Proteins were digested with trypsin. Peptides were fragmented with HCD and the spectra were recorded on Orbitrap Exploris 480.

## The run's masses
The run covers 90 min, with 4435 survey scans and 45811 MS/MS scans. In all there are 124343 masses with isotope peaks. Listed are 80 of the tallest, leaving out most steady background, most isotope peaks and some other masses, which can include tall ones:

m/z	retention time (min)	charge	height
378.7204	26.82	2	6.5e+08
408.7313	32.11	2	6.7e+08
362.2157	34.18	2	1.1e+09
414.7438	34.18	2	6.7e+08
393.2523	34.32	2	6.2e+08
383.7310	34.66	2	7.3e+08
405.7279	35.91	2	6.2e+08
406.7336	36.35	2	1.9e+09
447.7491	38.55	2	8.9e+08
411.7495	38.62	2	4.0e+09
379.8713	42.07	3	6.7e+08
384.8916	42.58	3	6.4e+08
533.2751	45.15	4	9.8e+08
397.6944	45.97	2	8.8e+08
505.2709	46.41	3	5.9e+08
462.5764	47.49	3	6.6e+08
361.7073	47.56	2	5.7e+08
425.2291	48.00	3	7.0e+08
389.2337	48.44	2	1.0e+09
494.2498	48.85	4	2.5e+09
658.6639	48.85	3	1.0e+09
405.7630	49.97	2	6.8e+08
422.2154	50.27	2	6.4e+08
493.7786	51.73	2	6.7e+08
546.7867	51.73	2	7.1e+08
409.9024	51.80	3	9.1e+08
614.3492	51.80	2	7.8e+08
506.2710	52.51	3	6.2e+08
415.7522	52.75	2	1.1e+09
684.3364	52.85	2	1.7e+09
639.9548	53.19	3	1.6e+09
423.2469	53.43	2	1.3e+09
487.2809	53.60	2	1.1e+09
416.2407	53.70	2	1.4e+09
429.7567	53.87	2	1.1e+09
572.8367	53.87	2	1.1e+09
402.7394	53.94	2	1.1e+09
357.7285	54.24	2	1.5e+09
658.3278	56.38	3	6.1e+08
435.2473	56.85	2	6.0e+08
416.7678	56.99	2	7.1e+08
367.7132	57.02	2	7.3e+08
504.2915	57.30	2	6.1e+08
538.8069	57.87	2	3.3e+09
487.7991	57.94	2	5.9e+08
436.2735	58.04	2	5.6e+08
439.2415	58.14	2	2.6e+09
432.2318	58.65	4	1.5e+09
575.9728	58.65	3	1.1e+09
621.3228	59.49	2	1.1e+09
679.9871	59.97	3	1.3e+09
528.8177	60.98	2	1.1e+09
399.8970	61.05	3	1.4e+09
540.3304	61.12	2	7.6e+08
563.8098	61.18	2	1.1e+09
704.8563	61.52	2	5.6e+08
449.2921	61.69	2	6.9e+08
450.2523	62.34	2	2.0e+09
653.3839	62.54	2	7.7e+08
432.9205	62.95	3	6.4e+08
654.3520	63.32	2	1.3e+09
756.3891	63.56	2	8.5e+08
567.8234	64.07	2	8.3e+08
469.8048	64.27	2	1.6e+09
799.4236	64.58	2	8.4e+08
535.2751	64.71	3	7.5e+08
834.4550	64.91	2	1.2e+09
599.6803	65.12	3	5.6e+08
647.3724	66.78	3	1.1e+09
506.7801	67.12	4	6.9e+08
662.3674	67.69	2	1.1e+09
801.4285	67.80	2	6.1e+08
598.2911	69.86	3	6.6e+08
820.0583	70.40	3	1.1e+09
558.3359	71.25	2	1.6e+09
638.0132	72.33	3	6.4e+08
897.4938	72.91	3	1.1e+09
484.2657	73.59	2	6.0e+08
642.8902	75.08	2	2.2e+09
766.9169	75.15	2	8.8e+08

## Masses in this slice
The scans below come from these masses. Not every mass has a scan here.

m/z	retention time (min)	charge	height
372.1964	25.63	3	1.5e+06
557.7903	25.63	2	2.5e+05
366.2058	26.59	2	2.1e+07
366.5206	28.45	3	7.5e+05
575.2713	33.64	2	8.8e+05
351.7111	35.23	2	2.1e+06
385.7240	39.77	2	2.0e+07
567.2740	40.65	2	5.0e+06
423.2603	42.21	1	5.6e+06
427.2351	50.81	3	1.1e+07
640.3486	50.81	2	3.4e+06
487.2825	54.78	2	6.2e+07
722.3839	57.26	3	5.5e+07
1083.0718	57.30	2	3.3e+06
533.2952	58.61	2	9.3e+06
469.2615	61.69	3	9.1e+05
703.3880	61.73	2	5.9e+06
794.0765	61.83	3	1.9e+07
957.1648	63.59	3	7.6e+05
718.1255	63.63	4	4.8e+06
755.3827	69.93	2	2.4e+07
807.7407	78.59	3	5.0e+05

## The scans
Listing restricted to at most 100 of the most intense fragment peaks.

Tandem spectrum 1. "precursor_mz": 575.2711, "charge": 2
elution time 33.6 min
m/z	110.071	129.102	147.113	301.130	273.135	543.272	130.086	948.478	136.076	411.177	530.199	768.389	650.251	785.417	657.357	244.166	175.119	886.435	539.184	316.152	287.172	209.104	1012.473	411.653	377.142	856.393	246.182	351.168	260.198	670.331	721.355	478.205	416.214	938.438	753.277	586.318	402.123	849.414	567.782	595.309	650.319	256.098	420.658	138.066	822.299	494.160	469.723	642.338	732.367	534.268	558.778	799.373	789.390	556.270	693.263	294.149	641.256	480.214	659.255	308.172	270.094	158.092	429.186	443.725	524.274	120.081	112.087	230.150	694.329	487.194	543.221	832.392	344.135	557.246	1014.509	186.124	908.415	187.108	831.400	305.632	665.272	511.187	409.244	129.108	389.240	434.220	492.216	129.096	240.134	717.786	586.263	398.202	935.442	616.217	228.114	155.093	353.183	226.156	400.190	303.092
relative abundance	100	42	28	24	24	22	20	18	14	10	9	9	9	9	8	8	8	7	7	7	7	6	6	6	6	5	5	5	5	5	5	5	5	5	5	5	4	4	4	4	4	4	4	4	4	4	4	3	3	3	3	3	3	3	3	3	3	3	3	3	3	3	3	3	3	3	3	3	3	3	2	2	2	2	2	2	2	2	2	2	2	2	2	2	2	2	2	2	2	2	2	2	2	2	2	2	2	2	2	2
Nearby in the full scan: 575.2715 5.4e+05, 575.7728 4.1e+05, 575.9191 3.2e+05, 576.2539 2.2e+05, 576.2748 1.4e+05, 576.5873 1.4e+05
Fragment annotation: y1 = 147.113, y2 = 294.149, y3 = 351.168, y4 = 480.214, y6 = 650.319, y7 = 721.355, y8 = 849.414, y9 = 1012.473, b2 = 301.130, b3 = 429.186, b5 = 557.246, b6 = 670.331, b7 = 799.373, b7^2 = 400.190, b8 = 856.393, y1-H2O = 129.102, y1-NH3 = 130.086, y2-CH4SO = 230.150, y3-CH4SO = 287.172, y4-CH4SO = 416.214, y6-CH4SO = 586.318, y7-CH4SO = 657.357, y8-CH4SO = 785.417, y8-H2O = 831.400, y8-NH3 = 832.392, y9-CH4SO = 948.478, b3-H2O = 411.177, a2 = 273.135, a6 = 642.338, prec-CH4SO^2 = 543.272, immonium H = 110.071, immonium Y = 136.076
First choice: HYQAGIEGM[Oxidation]K 99%

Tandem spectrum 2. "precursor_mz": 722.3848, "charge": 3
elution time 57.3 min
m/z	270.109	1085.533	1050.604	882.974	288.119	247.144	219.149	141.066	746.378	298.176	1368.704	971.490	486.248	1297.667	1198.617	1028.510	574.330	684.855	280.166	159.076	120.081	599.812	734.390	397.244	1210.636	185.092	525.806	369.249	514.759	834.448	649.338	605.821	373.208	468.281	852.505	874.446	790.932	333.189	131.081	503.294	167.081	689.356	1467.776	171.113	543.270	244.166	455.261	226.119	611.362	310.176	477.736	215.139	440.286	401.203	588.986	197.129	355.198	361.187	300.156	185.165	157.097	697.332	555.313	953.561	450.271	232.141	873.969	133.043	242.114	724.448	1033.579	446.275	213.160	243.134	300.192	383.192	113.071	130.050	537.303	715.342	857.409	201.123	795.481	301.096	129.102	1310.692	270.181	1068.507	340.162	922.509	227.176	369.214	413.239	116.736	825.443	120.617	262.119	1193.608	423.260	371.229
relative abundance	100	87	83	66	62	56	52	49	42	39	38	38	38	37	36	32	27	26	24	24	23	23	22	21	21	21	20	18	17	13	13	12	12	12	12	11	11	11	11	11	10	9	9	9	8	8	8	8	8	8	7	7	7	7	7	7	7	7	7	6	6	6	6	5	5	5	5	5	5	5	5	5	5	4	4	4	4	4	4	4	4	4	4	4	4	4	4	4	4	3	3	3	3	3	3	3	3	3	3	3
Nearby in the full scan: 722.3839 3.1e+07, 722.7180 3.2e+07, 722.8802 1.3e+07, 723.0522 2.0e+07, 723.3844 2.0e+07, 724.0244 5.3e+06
Fragment annotation: y2 = 244.166, y4 = 455.261, y5 = 611.362, y6 = 724.448, y7 = 795.481, y8 = 852.505, y9 = 953.561, y10 = 1050.604, y10^2 = 525.806, y11 = 1210.636, y11^2 = 605.821, y12 = 1297.667, y12^2 = 649.338, y13 = 1368.704, y13^2 = 684.855, y14 = 1467.776, y14^2 = 734.390, y15^2 = 790.932, y16^2 = 834.448, y17^2 = 882.974, b2 = 159.076, b3 = 288.119, b4 = 401.203, y1-H2O = 129.102, y10-NH3 = 1033.579, y11-NH3 = 1193.608, y16-H2O^2 = 825.443, y17-H2O^2 = 873.969, b2-H2O = 141.066, b3-H2O = 270.109, b4-H2O = 383.192, a2 = 131.081, a4 = 373.208, PS-CO internal = 157.097, PS-H2O internal = 167.081, VA internal = 171.113, PS internal = 185.092, LV-CO internal = 185.165, SL internal = 201.123, LV internal = 213.160, EI-CO internal = 215.139, EI internal = 243.134, IPS-H2O internal = 280.166, IPS internal = 298.176, SLV internal = 300.192, SLVA internal = 371.229, PSLV internal = 397.244, PSLVA internal = 468.281, PSLVAS internal = 555.313, immonium C(cam) = 133.043
First choice: GTEIPSLVASC[Carbamidomethyl]PTGAIRPNPK 99%

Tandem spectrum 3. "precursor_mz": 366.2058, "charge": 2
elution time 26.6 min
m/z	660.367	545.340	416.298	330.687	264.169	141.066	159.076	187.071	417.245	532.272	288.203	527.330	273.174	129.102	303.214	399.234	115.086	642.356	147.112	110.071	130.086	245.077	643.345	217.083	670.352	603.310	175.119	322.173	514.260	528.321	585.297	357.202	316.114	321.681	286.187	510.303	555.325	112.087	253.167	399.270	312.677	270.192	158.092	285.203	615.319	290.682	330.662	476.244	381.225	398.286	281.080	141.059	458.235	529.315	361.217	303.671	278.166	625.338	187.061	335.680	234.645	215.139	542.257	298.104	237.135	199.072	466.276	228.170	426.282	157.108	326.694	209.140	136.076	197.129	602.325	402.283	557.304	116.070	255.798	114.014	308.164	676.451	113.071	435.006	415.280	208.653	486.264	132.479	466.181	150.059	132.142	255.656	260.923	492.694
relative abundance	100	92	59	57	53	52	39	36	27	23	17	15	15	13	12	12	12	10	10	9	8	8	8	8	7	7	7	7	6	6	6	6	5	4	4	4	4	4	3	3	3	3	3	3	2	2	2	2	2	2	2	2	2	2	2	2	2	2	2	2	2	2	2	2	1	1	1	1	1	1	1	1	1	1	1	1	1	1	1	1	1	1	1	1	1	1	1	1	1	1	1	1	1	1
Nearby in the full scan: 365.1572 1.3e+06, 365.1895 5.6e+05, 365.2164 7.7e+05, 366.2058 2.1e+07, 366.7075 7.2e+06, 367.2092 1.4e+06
Fragment annotation: nothing assigned
First choice: unassigned

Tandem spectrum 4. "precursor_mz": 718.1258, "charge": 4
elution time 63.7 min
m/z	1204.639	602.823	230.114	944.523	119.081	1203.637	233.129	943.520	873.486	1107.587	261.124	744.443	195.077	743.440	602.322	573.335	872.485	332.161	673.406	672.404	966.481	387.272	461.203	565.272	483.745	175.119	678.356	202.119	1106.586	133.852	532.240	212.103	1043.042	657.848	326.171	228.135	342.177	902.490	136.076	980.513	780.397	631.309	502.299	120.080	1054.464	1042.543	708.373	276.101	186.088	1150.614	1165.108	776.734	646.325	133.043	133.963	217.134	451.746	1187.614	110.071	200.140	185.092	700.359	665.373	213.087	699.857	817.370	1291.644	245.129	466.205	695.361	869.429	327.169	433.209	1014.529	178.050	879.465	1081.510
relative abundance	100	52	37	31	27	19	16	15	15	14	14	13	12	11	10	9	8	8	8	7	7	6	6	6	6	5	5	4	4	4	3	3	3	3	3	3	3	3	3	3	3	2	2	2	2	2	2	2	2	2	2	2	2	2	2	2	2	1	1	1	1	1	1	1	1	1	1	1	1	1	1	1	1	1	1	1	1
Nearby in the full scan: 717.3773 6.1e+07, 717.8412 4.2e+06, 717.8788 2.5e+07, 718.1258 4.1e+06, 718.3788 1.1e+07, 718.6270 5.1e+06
Fragment annotation: y1 = 175.119, y5 = 665.373, y6 = 780.397, y7 = 879.465, y8 = 980.513, y10 = 1150.614, y20^2 = 1042.543, y20^3 = 695.361, y22^3 = 776.734, b2 = 228.135, b3 = 342.177, a2 = 200.140, immonium H = 110.071, immonium F = 120.080, y20^2 iso1 = 1043.042
First choice: INNLSPFGPAVMHGQGVGITVDTFNKR 90%
Looks chimeric with: TQPYAEAVADLVR [z=2] - b2 = 230.114, b3 = 327.169, y3 = 387.272, y4 = 502.299, y5 = 573.335, y6 = 672.404, y7 = 743.440, y8 = 872.485, y9 = 943.520, y10 = 1106.586, y11 = 1203.637

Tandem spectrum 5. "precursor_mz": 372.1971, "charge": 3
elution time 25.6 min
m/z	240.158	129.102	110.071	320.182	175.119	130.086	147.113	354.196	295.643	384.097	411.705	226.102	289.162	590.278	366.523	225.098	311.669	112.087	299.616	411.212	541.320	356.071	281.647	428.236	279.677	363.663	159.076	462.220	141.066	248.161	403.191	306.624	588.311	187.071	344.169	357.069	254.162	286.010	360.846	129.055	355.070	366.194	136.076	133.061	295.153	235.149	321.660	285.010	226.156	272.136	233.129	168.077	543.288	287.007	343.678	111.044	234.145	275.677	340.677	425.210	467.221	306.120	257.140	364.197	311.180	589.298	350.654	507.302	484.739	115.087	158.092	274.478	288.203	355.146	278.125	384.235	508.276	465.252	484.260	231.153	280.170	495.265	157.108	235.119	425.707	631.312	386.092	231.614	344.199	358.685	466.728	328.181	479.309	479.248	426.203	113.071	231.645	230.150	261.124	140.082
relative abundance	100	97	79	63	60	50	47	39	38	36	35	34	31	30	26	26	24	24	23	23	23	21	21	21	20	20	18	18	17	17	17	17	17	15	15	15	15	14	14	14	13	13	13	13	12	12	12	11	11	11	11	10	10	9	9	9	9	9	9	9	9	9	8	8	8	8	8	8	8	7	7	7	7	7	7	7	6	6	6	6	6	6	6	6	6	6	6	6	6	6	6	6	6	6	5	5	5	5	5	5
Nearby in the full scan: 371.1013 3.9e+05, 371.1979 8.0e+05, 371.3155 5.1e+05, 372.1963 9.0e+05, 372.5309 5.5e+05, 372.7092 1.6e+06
Fragment annotation: y1 = 147.113, y2 = 248.161, y4 = 508.276, y7^2 = 465.252, b4 = 479.248, b8^2 = 484.739, y1-H2O = 129.102, y1-NH3 = 130.086, y2-H2O = 230.150, b2-H2O = 168.077, b3-NH3 = 306.120, b4-NH3 = 462.220, b4-NH3^2 = 231.614, b5-H2O = 589.298, b5-NH3 = 590.278, b5-NH3^2 = 295.643, b6-H2O^2 = 343.678, b6-NH3^2 = 344.169, b7-H2O^2 = 425.210, a2 = 158.092, a3 = 295.153, prec-H2O^3 = 366.194, prec-NH3^3 = 366.523, immonium H = 110.071, immonium R-NH3 = 112.087, immonium Y = 136.076
First choice: QGHRQPYTK 98%

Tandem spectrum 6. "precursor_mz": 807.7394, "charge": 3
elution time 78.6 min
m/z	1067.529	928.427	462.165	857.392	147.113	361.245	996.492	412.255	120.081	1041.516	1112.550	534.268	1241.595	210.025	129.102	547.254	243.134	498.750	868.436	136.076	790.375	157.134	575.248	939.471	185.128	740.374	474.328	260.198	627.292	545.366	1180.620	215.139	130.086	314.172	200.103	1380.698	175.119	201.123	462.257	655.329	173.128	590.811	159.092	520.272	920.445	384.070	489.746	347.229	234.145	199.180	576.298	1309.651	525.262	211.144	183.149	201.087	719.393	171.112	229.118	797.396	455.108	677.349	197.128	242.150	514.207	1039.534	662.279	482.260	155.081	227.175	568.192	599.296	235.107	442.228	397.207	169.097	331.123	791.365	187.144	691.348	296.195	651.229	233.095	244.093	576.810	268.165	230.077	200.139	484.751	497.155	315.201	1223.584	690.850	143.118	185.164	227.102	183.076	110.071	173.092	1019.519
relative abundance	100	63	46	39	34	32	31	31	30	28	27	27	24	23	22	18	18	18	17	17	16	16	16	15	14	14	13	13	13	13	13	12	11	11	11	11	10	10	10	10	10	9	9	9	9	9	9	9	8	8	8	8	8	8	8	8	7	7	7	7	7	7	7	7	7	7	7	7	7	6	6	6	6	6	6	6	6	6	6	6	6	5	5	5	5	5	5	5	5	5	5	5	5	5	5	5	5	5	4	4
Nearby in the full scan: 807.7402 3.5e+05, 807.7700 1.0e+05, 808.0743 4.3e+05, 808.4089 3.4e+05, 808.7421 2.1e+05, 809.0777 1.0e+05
Fragment annotation: nothing assigned
First choice: none found

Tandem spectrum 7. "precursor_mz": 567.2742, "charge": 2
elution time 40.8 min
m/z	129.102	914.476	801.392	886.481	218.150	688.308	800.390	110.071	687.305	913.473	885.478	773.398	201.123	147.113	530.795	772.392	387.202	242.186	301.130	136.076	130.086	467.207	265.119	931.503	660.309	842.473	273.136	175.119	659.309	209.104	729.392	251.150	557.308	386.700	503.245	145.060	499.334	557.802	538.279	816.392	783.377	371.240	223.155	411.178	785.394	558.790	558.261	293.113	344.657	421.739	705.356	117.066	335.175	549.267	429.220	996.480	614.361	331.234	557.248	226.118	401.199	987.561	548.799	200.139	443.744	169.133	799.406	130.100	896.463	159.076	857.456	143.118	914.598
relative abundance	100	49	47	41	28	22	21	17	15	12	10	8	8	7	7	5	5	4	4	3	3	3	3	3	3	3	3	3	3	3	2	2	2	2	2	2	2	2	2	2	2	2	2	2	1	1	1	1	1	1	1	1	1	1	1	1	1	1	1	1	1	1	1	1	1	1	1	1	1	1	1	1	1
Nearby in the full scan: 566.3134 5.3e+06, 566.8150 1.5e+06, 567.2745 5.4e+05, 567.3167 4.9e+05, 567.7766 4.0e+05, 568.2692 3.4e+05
Relative to scan 1, this peptide measures about 15.99 Da lighter. Shared peaks include that scan's b2, b5 and y1. Shifted by that mass: scan 1's y3 to 335.175, y7 to 705.356, y9 to 996.480.
Fragment annotation: y1 = 147.113, y3 = 335.175, y7 = 705.356, y9 = 996.480, b2 = 301.130, b5 = 557.248, y1-H2O = 129.102, y1-NH3 = 130.086, y8-NH3 = 816.392, b3-H2O = 411.178, a2 = 273.136, immonium H = 110.071, immonium Y = 136.076
First choice: HYQAGIEGMK 90%

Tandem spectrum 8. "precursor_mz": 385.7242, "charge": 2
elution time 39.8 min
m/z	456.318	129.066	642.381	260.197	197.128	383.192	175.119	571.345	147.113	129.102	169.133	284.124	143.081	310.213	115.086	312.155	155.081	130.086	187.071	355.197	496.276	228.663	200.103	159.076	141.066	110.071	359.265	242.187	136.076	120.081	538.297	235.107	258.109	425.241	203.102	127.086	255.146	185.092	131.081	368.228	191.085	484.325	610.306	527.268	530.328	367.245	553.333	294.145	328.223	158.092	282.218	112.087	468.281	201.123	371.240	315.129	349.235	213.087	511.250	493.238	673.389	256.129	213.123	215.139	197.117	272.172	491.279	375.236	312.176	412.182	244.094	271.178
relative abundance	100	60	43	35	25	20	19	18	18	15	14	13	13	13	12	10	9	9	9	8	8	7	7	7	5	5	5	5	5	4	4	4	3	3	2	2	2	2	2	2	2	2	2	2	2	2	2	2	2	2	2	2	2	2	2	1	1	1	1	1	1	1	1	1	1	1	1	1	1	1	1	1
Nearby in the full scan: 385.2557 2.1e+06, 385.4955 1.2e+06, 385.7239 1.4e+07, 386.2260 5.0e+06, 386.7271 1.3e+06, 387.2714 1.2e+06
Fragment annotation: y1 = 147.113, y2 = 260.197, y3 = 359.265, y4 = 456.318, y4^2 = 228.663, y5 = 571.345, y6 = 642.381, b2 = 129.066, b3 = 200.103, b4 = 315.129, b5 = 412.182, b6 = 511.250, y1-H2O = 129.102, y1-NH3 = 130.086, y2-H2O = 242.187, y5-H2O = 553.333, b6-H2O = 493.238, AA-CO internal = 115.086, AA internal = 143.081, AD-CO internal = 159.076, PV-CO internal = 169.133, DP-CO internal = 185.092, AD internal = 187.071, PV internal = 197.128, DP internal = 213.087, AAD internal = 258.109, ADP internal = 284.124, PVI internal = 310.213, DPV internal = 312.155, ADPV internal = 383.192, DPVI internal = 425.241
First choice: GAADPVIK 99%

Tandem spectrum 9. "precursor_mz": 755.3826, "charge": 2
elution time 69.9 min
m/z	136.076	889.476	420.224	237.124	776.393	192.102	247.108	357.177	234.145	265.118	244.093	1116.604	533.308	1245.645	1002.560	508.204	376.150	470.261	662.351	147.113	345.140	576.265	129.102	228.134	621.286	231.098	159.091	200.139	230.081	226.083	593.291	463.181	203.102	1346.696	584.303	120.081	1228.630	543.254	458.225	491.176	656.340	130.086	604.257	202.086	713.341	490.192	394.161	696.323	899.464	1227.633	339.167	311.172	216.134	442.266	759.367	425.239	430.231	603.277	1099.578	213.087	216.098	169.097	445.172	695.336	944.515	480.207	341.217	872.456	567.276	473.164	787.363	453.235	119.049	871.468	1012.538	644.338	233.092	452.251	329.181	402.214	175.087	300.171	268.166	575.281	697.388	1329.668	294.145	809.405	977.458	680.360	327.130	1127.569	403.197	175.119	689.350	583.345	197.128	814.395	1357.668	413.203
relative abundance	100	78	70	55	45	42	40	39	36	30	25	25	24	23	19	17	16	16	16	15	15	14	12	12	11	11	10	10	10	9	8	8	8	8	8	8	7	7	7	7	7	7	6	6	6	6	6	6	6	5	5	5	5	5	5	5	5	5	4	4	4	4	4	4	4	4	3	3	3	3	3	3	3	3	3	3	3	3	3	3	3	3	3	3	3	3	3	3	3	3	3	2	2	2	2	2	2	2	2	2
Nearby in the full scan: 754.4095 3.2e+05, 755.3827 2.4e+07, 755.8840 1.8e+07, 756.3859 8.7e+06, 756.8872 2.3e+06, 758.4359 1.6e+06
Fragment annotation: y1 = 147.113, y2 = 234.145, y3 = 420.224, y4 = 533.308, y5 = 662.351, y6 = 776.393, y7 = 889.476, y8 = 1002.560, y9 = 1116.604, y10 = 1245.645, y11 = 1346.696, b2 = 265.118, b3 = 394.161, b4 = 508.204, b5 = 621.286, b8 = 977.458, y1-H2O = 129.102, y1-NH3 = 130.086, y2-H2O = 216.134, y3-H2O = 402.214, y3-NH3 = 403.197, y5-H2O = 644.338, y6-NH3 = 759.367, y7-H2O = 871.468, y7-NH3 = 872.456, y9-NH3 = 1099.578, y10-H2O = 1227.633, y10-NH3 = 1228.630, y11-NH3 = 1329.668, b2-H2O = 247.108, b3-H2O = 376.150, b4-H2O = 490.192, b4-NH3 = 491.176, b5-H2O = 603.277, b5-NH3 = 604.257, a2 = 237.124, a4 = 480.207, a5 = 593.291, NI-CO internal = 200.139, TE-CO internal = 203.102, TE-H2O internal = 213.087, EN-CO internal = 216.098, EN-H2O internal = 226.083, NI internal = 228.134, TE internal = 231.098, EN internal = 244.093, IW internal = 300.171, TEN-H2O internal = 327.130, ENI-H2O internal = 339.167, NIL internal = 341.217, TEN internal = 345.140, ENI internal = 357.177, TENI internal = 458.225, ENIL internal = 470.261, NEIW internal = 543.254, immonium Y = 136.076, immonium W = 159.091
First choice: YTENILNEIWSK 99%

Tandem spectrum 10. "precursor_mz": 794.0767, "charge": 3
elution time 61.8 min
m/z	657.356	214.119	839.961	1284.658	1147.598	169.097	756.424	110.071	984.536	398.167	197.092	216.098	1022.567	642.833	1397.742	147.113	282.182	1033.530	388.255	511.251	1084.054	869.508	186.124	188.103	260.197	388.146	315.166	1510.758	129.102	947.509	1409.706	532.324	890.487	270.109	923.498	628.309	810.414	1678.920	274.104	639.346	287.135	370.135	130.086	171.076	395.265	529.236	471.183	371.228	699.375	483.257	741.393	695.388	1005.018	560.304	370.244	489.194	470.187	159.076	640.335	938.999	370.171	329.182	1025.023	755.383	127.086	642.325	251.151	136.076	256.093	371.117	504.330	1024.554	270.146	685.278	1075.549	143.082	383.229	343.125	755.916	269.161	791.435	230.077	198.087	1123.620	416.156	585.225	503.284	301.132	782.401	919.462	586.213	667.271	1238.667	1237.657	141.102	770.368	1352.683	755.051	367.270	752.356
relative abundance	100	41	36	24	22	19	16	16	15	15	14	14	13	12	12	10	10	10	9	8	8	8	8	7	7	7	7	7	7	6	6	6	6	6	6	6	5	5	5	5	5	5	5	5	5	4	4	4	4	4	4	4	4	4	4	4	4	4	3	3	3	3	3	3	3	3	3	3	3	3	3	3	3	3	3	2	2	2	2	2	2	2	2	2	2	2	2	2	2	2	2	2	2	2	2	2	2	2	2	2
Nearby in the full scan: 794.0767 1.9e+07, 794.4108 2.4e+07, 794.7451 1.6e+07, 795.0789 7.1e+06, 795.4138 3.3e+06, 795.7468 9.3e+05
Fragment annotation: y1 = 147.113, y2 = 260.197, y3 = 388.255, y4 = 503.284, y5 = 560.304, y6 = 657.356, y6^2 = 329.182, y7 = 756.424, y8 = 869.508, y9 = 984.536, y10 = 1147.598, y11 = 1284.658, y11^2 = 642.833, y12 = 1397.742, y12^2 = 699.375, y13^2 = 755.916, y14^2 = 791.435, y15 = 1678.920, y15^2 = 839.961, y16^2 = 890.487, y17^2 = 947.509, y18^2 = 1005.018, y19^2 = 1033.530, y20^2 = 1084.054, b2 = 214.119, b3 = 315.166, y1-H2O = 129.102, y1-NH3 = 130.086, y3-H2O = 370.244, y3-NH3 = 371.228, y6-H2O = 639.346, y6-NH3 = 640.335, y17-NH3^2 = 938.999, y19-NH3^2 = 1025.023, y20-NH3^2 = 1075.549, b2-NH3 = 197.092, b5-NH3 = 470.187, b7-NH3 = 685.278, a2 = 186.124, PA-CO internal = 141.102, TG internal = 159.076, PA internal = 169.097, NT-CO internal = 188.103, NT-H2O internal = 198.087, NT internal = 216.098, DN internal = 230.077, IH internal = 251.151, TGD-H2O internal = 256.093, PGD internal = 270.109, TPA internal = 270.146, TGD internal = 274.104, PAI internal = 282.182, HY internal = 301.132, TPAI internal = 383.229, NTGD internal = 388.146, PAII internal = 395.265, PGDQ internal = 398.167, HYD internal = 416.156, PGDQL internal = 511.251, IHYD internal = 529.236, PAIIH internal = 532.324, PAIIHY internal = 695.388, immonium H = 110.071, immonium Y = 136.076
First choice: VNTGDNTPAIIHYDIVPGDQLK 99%

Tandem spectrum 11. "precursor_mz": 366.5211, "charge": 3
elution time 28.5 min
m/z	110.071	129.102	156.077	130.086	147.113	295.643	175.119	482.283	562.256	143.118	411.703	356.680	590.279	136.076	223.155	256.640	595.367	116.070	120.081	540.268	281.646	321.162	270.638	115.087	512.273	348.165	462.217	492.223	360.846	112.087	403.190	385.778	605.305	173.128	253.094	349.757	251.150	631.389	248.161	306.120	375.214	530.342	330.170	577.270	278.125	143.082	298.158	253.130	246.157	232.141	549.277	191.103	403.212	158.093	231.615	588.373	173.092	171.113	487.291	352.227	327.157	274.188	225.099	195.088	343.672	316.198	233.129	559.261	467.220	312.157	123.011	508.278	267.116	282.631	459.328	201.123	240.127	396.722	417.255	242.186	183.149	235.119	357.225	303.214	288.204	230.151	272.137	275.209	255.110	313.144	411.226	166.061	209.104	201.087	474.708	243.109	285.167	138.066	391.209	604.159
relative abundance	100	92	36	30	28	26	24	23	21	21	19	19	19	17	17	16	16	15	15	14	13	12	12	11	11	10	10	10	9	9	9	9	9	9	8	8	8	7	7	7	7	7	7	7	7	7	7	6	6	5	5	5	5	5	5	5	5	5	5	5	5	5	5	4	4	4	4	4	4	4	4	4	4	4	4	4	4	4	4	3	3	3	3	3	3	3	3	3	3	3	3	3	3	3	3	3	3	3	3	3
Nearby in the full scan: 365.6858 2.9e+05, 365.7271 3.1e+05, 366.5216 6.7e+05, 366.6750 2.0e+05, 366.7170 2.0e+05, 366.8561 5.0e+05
Against scan 5, the neutral mass is about 17.03 Da lighter. Shared peaks include scan 5's y1, y2 and y4. Shifted by that mass: scan 5's b4 to 462.217.
Fragment annotation: y1 = 147.113, y2 = 248.161, y3 = 411.226, y4 = 508.278, y6^2 = 396.722, b3 = 306.120, b4 = 462.217, b4^2 = 231.615, b5 = 590.279, b5^2 = 295.643, y1-H2O = 129.102, y1-NH3 = 130.086, y2-H2O = 230.151, y2-NH3^2 = 116.070, b8-H2O^2 = 467.220, a3 = 278.125, prec-NH3^3 = 360.846, prec^2 = 549.277, immonium H = 110.071, immonium R-NH3 = 112.087, immonium Y = 136.076
First choice: [Gln->pyro-Glu]-QGHRQPYTK 99%

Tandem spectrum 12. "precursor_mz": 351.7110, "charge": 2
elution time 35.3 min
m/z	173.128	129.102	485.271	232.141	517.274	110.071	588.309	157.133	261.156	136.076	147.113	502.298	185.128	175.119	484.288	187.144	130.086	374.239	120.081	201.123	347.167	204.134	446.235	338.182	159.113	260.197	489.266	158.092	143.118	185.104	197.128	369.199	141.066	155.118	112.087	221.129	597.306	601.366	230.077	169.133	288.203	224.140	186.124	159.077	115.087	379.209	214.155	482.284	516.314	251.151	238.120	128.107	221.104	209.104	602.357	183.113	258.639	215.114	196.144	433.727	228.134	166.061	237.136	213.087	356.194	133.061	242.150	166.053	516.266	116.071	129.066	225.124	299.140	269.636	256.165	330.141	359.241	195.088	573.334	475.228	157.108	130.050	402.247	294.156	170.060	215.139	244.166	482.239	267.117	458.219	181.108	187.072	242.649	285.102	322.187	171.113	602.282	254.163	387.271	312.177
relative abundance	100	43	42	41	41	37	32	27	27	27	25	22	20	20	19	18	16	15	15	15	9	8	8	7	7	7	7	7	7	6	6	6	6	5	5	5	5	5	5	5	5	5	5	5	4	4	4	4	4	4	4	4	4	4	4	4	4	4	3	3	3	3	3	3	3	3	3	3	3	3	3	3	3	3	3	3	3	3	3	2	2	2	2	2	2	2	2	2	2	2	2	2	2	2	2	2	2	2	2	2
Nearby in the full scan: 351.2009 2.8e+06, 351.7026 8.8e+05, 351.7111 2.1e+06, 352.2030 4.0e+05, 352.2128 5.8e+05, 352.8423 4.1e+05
Fragment annotation: y1 = 147.113, y2 = 204.134, y3 = 261.156, y4 = 374.239, y5 = 502.298, y6 = 601.366, b2 = 201.123, y1-H2O = 129.102, y1-NH3 = 130.086, y2-H2O = 186.124, y5-NH3 = 485.271, b2-H2O = 183.113, a2 = 173.128, LGG internal = 228.134, QLGG internal = 356.194
First choice: TVQLGGK 99%

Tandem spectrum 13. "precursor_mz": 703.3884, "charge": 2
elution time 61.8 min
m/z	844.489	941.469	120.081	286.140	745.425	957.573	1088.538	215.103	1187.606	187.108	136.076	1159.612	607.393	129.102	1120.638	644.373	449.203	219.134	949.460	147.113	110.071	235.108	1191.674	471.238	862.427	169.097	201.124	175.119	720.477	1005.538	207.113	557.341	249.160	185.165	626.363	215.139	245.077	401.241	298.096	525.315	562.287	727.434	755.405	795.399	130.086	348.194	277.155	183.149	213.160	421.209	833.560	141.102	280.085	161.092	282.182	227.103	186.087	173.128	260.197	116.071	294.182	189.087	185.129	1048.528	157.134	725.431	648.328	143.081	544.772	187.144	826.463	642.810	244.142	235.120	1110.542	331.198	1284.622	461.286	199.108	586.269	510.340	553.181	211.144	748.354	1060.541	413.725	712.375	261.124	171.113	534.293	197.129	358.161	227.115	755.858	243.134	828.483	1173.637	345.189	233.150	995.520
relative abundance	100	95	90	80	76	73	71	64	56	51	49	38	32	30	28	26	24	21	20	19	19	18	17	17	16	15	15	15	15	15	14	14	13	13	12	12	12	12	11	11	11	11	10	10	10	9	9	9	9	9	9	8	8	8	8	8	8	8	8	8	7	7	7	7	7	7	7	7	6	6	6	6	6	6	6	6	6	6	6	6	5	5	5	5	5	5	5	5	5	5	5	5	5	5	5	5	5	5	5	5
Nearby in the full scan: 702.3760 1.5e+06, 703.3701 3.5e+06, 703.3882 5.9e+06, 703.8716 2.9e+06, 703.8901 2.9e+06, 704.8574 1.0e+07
Fragment annotation: y2 = 233.150, y4 = 401.241, y5 = 557.341, y6 = 644.373, y7 = 745.425, y8 = 844.489, y9 = 957.573, y10 = 1120.638, y11 = 1191.674, b2 = 215.103, b3 = 286.140, b4 = 449.203, b5 = 562.287, b9 = 1005.538, b11 = 1173.637, y2-H2O = 215.139, y6-H2O = 626.363, a2 = 187.108, a4 = 421.209, a5 = 534.293, PAL internal = 282.182, TSR internal = 345.189, AYL internal = 348.194, immonium Y = 136.076
First choice: DVAYLVTSRPALT 99%

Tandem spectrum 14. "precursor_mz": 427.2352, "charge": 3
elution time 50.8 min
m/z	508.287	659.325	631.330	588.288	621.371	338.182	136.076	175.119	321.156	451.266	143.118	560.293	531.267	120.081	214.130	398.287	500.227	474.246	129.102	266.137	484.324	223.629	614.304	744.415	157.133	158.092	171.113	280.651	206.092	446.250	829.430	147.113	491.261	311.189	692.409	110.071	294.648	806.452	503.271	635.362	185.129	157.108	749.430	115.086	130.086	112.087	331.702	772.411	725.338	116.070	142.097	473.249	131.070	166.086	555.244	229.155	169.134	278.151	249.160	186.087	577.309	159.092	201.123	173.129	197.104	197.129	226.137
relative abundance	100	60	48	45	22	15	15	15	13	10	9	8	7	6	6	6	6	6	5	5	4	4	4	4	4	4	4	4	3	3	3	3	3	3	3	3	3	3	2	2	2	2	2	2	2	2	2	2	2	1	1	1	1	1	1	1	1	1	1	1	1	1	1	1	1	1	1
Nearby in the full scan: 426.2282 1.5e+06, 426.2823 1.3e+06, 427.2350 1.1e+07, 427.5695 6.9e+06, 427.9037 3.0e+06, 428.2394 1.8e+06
Fragment annotation: y1 = 175.119, y2 = 338.182, y3 = 451.266, y3^2 = 226.137, y4 = 508.287, y5 = 621.371, y6 = 692.409, y7 = 749.430, y8 = 806.452, b2 = 214.130, b4 = 474.246, b5 = 531.267, b5^2 = 266.137, b6 = 588.288, b6^2 = 294.648, b7 = 659.325, b8 = 772.411, b9 = 829.430, y1-H2O = 157.108, y1-NH3 = 158.092, y2-NH3 = 321.156, y4-NH3 = 491.261, b2-NH3 = 197.104, a4 = 446.250, a5 = 503.271, a6 = 560.293, a7 = 631.330, a8 = 744.415, LG-CO internal = 143.118, AL-CO internal = 157.133, LG internal = 171.113, AL internal = 185.129, GGA internal = 186.087, immonium R-NH3 = 112.087, immonium Y = 136.076
First choice: RGPYGGALGIYR 99%

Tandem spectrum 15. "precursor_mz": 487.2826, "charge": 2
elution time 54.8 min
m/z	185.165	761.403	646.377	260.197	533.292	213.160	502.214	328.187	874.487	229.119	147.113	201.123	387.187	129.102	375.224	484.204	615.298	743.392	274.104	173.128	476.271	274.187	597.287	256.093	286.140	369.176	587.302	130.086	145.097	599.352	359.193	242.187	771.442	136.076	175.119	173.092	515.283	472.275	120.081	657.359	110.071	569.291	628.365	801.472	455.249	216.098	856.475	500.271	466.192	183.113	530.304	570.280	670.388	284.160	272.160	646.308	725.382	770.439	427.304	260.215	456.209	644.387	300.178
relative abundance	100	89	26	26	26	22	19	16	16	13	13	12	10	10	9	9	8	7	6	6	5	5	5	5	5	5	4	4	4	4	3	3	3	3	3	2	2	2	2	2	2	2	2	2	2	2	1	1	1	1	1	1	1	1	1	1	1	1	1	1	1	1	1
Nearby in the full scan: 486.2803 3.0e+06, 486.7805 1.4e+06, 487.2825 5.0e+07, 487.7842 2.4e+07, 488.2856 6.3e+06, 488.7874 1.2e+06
Fragment annotation: y1 = 147.113, y2 = 260.197, y3 = 375.224, y4 = 476.271, y5 = 533.292, y6 = 646.377, y7 = 761.403, y8 = 874.487, b2 = 213.160, b3 = 328.187, y1-H2O = 129.102, y1-NH3 = 130.086, y2-H2O = 242.187, y5-H2O = 515.283, y6-H2O = 628.365, y7-H2O = 743.392, y8-H2O = 856.475, a2 = 185.165, ID-CO internal = 201.123, ID internal = 229.119, GTD-H2O internal = 256.093, LGT internal = 272.160, GTD internal = 274.104, DLG internal = 286.140, DLGT internal = 387.187
First choice: VIDLGTDIK 99%

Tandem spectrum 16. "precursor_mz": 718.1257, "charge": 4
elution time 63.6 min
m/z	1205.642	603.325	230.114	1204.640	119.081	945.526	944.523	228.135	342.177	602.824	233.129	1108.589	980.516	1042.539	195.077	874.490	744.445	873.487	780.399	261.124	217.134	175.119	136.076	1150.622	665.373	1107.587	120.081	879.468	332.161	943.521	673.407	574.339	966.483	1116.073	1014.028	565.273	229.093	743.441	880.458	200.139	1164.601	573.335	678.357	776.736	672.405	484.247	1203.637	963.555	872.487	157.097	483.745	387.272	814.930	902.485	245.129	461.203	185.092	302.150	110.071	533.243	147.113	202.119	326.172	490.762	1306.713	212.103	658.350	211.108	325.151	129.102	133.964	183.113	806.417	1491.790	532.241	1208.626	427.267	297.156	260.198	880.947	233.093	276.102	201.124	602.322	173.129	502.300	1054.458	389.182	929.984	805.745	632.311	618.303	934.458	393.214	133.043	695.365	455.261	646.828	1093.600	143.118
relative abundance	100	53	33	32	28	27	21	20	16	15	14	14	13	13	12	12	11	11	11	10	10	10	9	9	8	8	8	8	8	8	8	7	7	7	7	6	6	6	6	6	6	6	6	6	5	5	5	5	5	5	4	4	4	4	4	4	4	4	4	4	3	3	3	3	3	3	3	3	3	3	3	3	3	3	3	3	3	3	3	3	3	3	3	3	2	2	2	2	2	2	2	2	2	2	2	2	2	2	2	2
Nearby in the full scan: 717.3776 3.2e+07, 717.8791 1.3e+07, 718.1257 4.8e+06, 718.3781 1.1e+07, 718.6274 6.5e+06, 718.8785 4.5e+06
The same precursor as scan 4 and at about the same time. Recurring here: scan 4's y5, y6, y7, y8, y10, y20^2, y20^3 and y22^3.
Fragment annotation: y1 = 175.119, y5 = 665.373, y6 = 780.399, y7 = 879.468, y8 = 980.516, y8^2 = 490.762, y9 = 1093.600, y10 = 1150.622, y12 = 1306.713, y14 = 1491.790, y15^2 = 814.930, y17^2 = 929.984, y19^2 = 1014.028, y20^2 = 1042.539, y20^3 = 695.365, y21^2 = 1116.073, y22^2 = 1164.601, y22^3 = 776.736, y23^3 = 805.745, b2 = 228.135, b3 = 342.177, b4 = 455.261, y15-NH3^2 = 806.417, b2-NH3 = 211.108, b3-NH3 = 325.151, a2 = 200.139, a4 = 427.267, PFG internal = 302.150, SPF internal = 332.161, SPFG internal = 389.182, immonium H = 110.071, immonium F = 120.081
First choice: INNLSPFGPAVMHGQGVGITVDTFNKR 99%
Looks chimeric with: TQPYAEAVADLVR [z=2] - b2 = 230.114, y3 = 387.272, y4 = 502.300, y5 = 573.335, y6 = 672.405, y7 = 743.441, y8 = 872.487, y9 = 943.521, y11 = 1203.637

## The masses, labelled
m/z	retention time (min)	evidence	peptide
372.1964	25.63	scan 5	QGHRQPYTK
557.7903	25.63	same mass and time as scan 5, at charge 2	QGHRQPYTK
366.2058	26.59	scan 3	no label
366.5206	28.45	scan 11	[Gln->pyro-Glu]-QGHRQPYTK
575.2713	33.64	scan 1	HYQAGIEGM[Oxidation]K
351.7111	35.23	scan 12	TVQLGGK
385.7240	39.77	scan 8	GAADPVIK
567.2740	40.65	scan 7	HYQAGIEGMK
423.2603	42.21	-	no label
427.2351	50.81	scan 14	RGPYGGALGIYR
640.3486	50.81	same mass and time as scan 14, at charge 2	RGPYGGALGIYR
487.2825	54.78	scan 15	VIDLGTDIK
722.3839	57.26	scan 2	GTEIPSLVASC[Carbamidomethyl]PTGAIRPNPK
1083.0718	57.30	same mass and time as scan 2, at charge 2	GTEIPSLVASC[Carbamidomethyl]PTGAIRPNPK
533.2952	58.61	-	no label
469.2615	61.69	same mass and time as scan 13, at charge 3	DVAYLVTSRPALT
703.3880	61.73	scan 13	DVAYLVTSRPALT
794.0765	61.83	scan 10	VNTGDNTPAIIHYDIVPGDQLK
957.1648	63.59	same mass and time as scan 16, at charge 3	INNLSPFGPAVMHGQGVGITVDTFNKR
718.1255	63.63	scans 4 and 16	INNLSPFGPAVMHGQGVGITVDTFNKR
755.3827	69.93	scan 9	YTENILNEIWSK
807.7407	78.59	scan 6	no label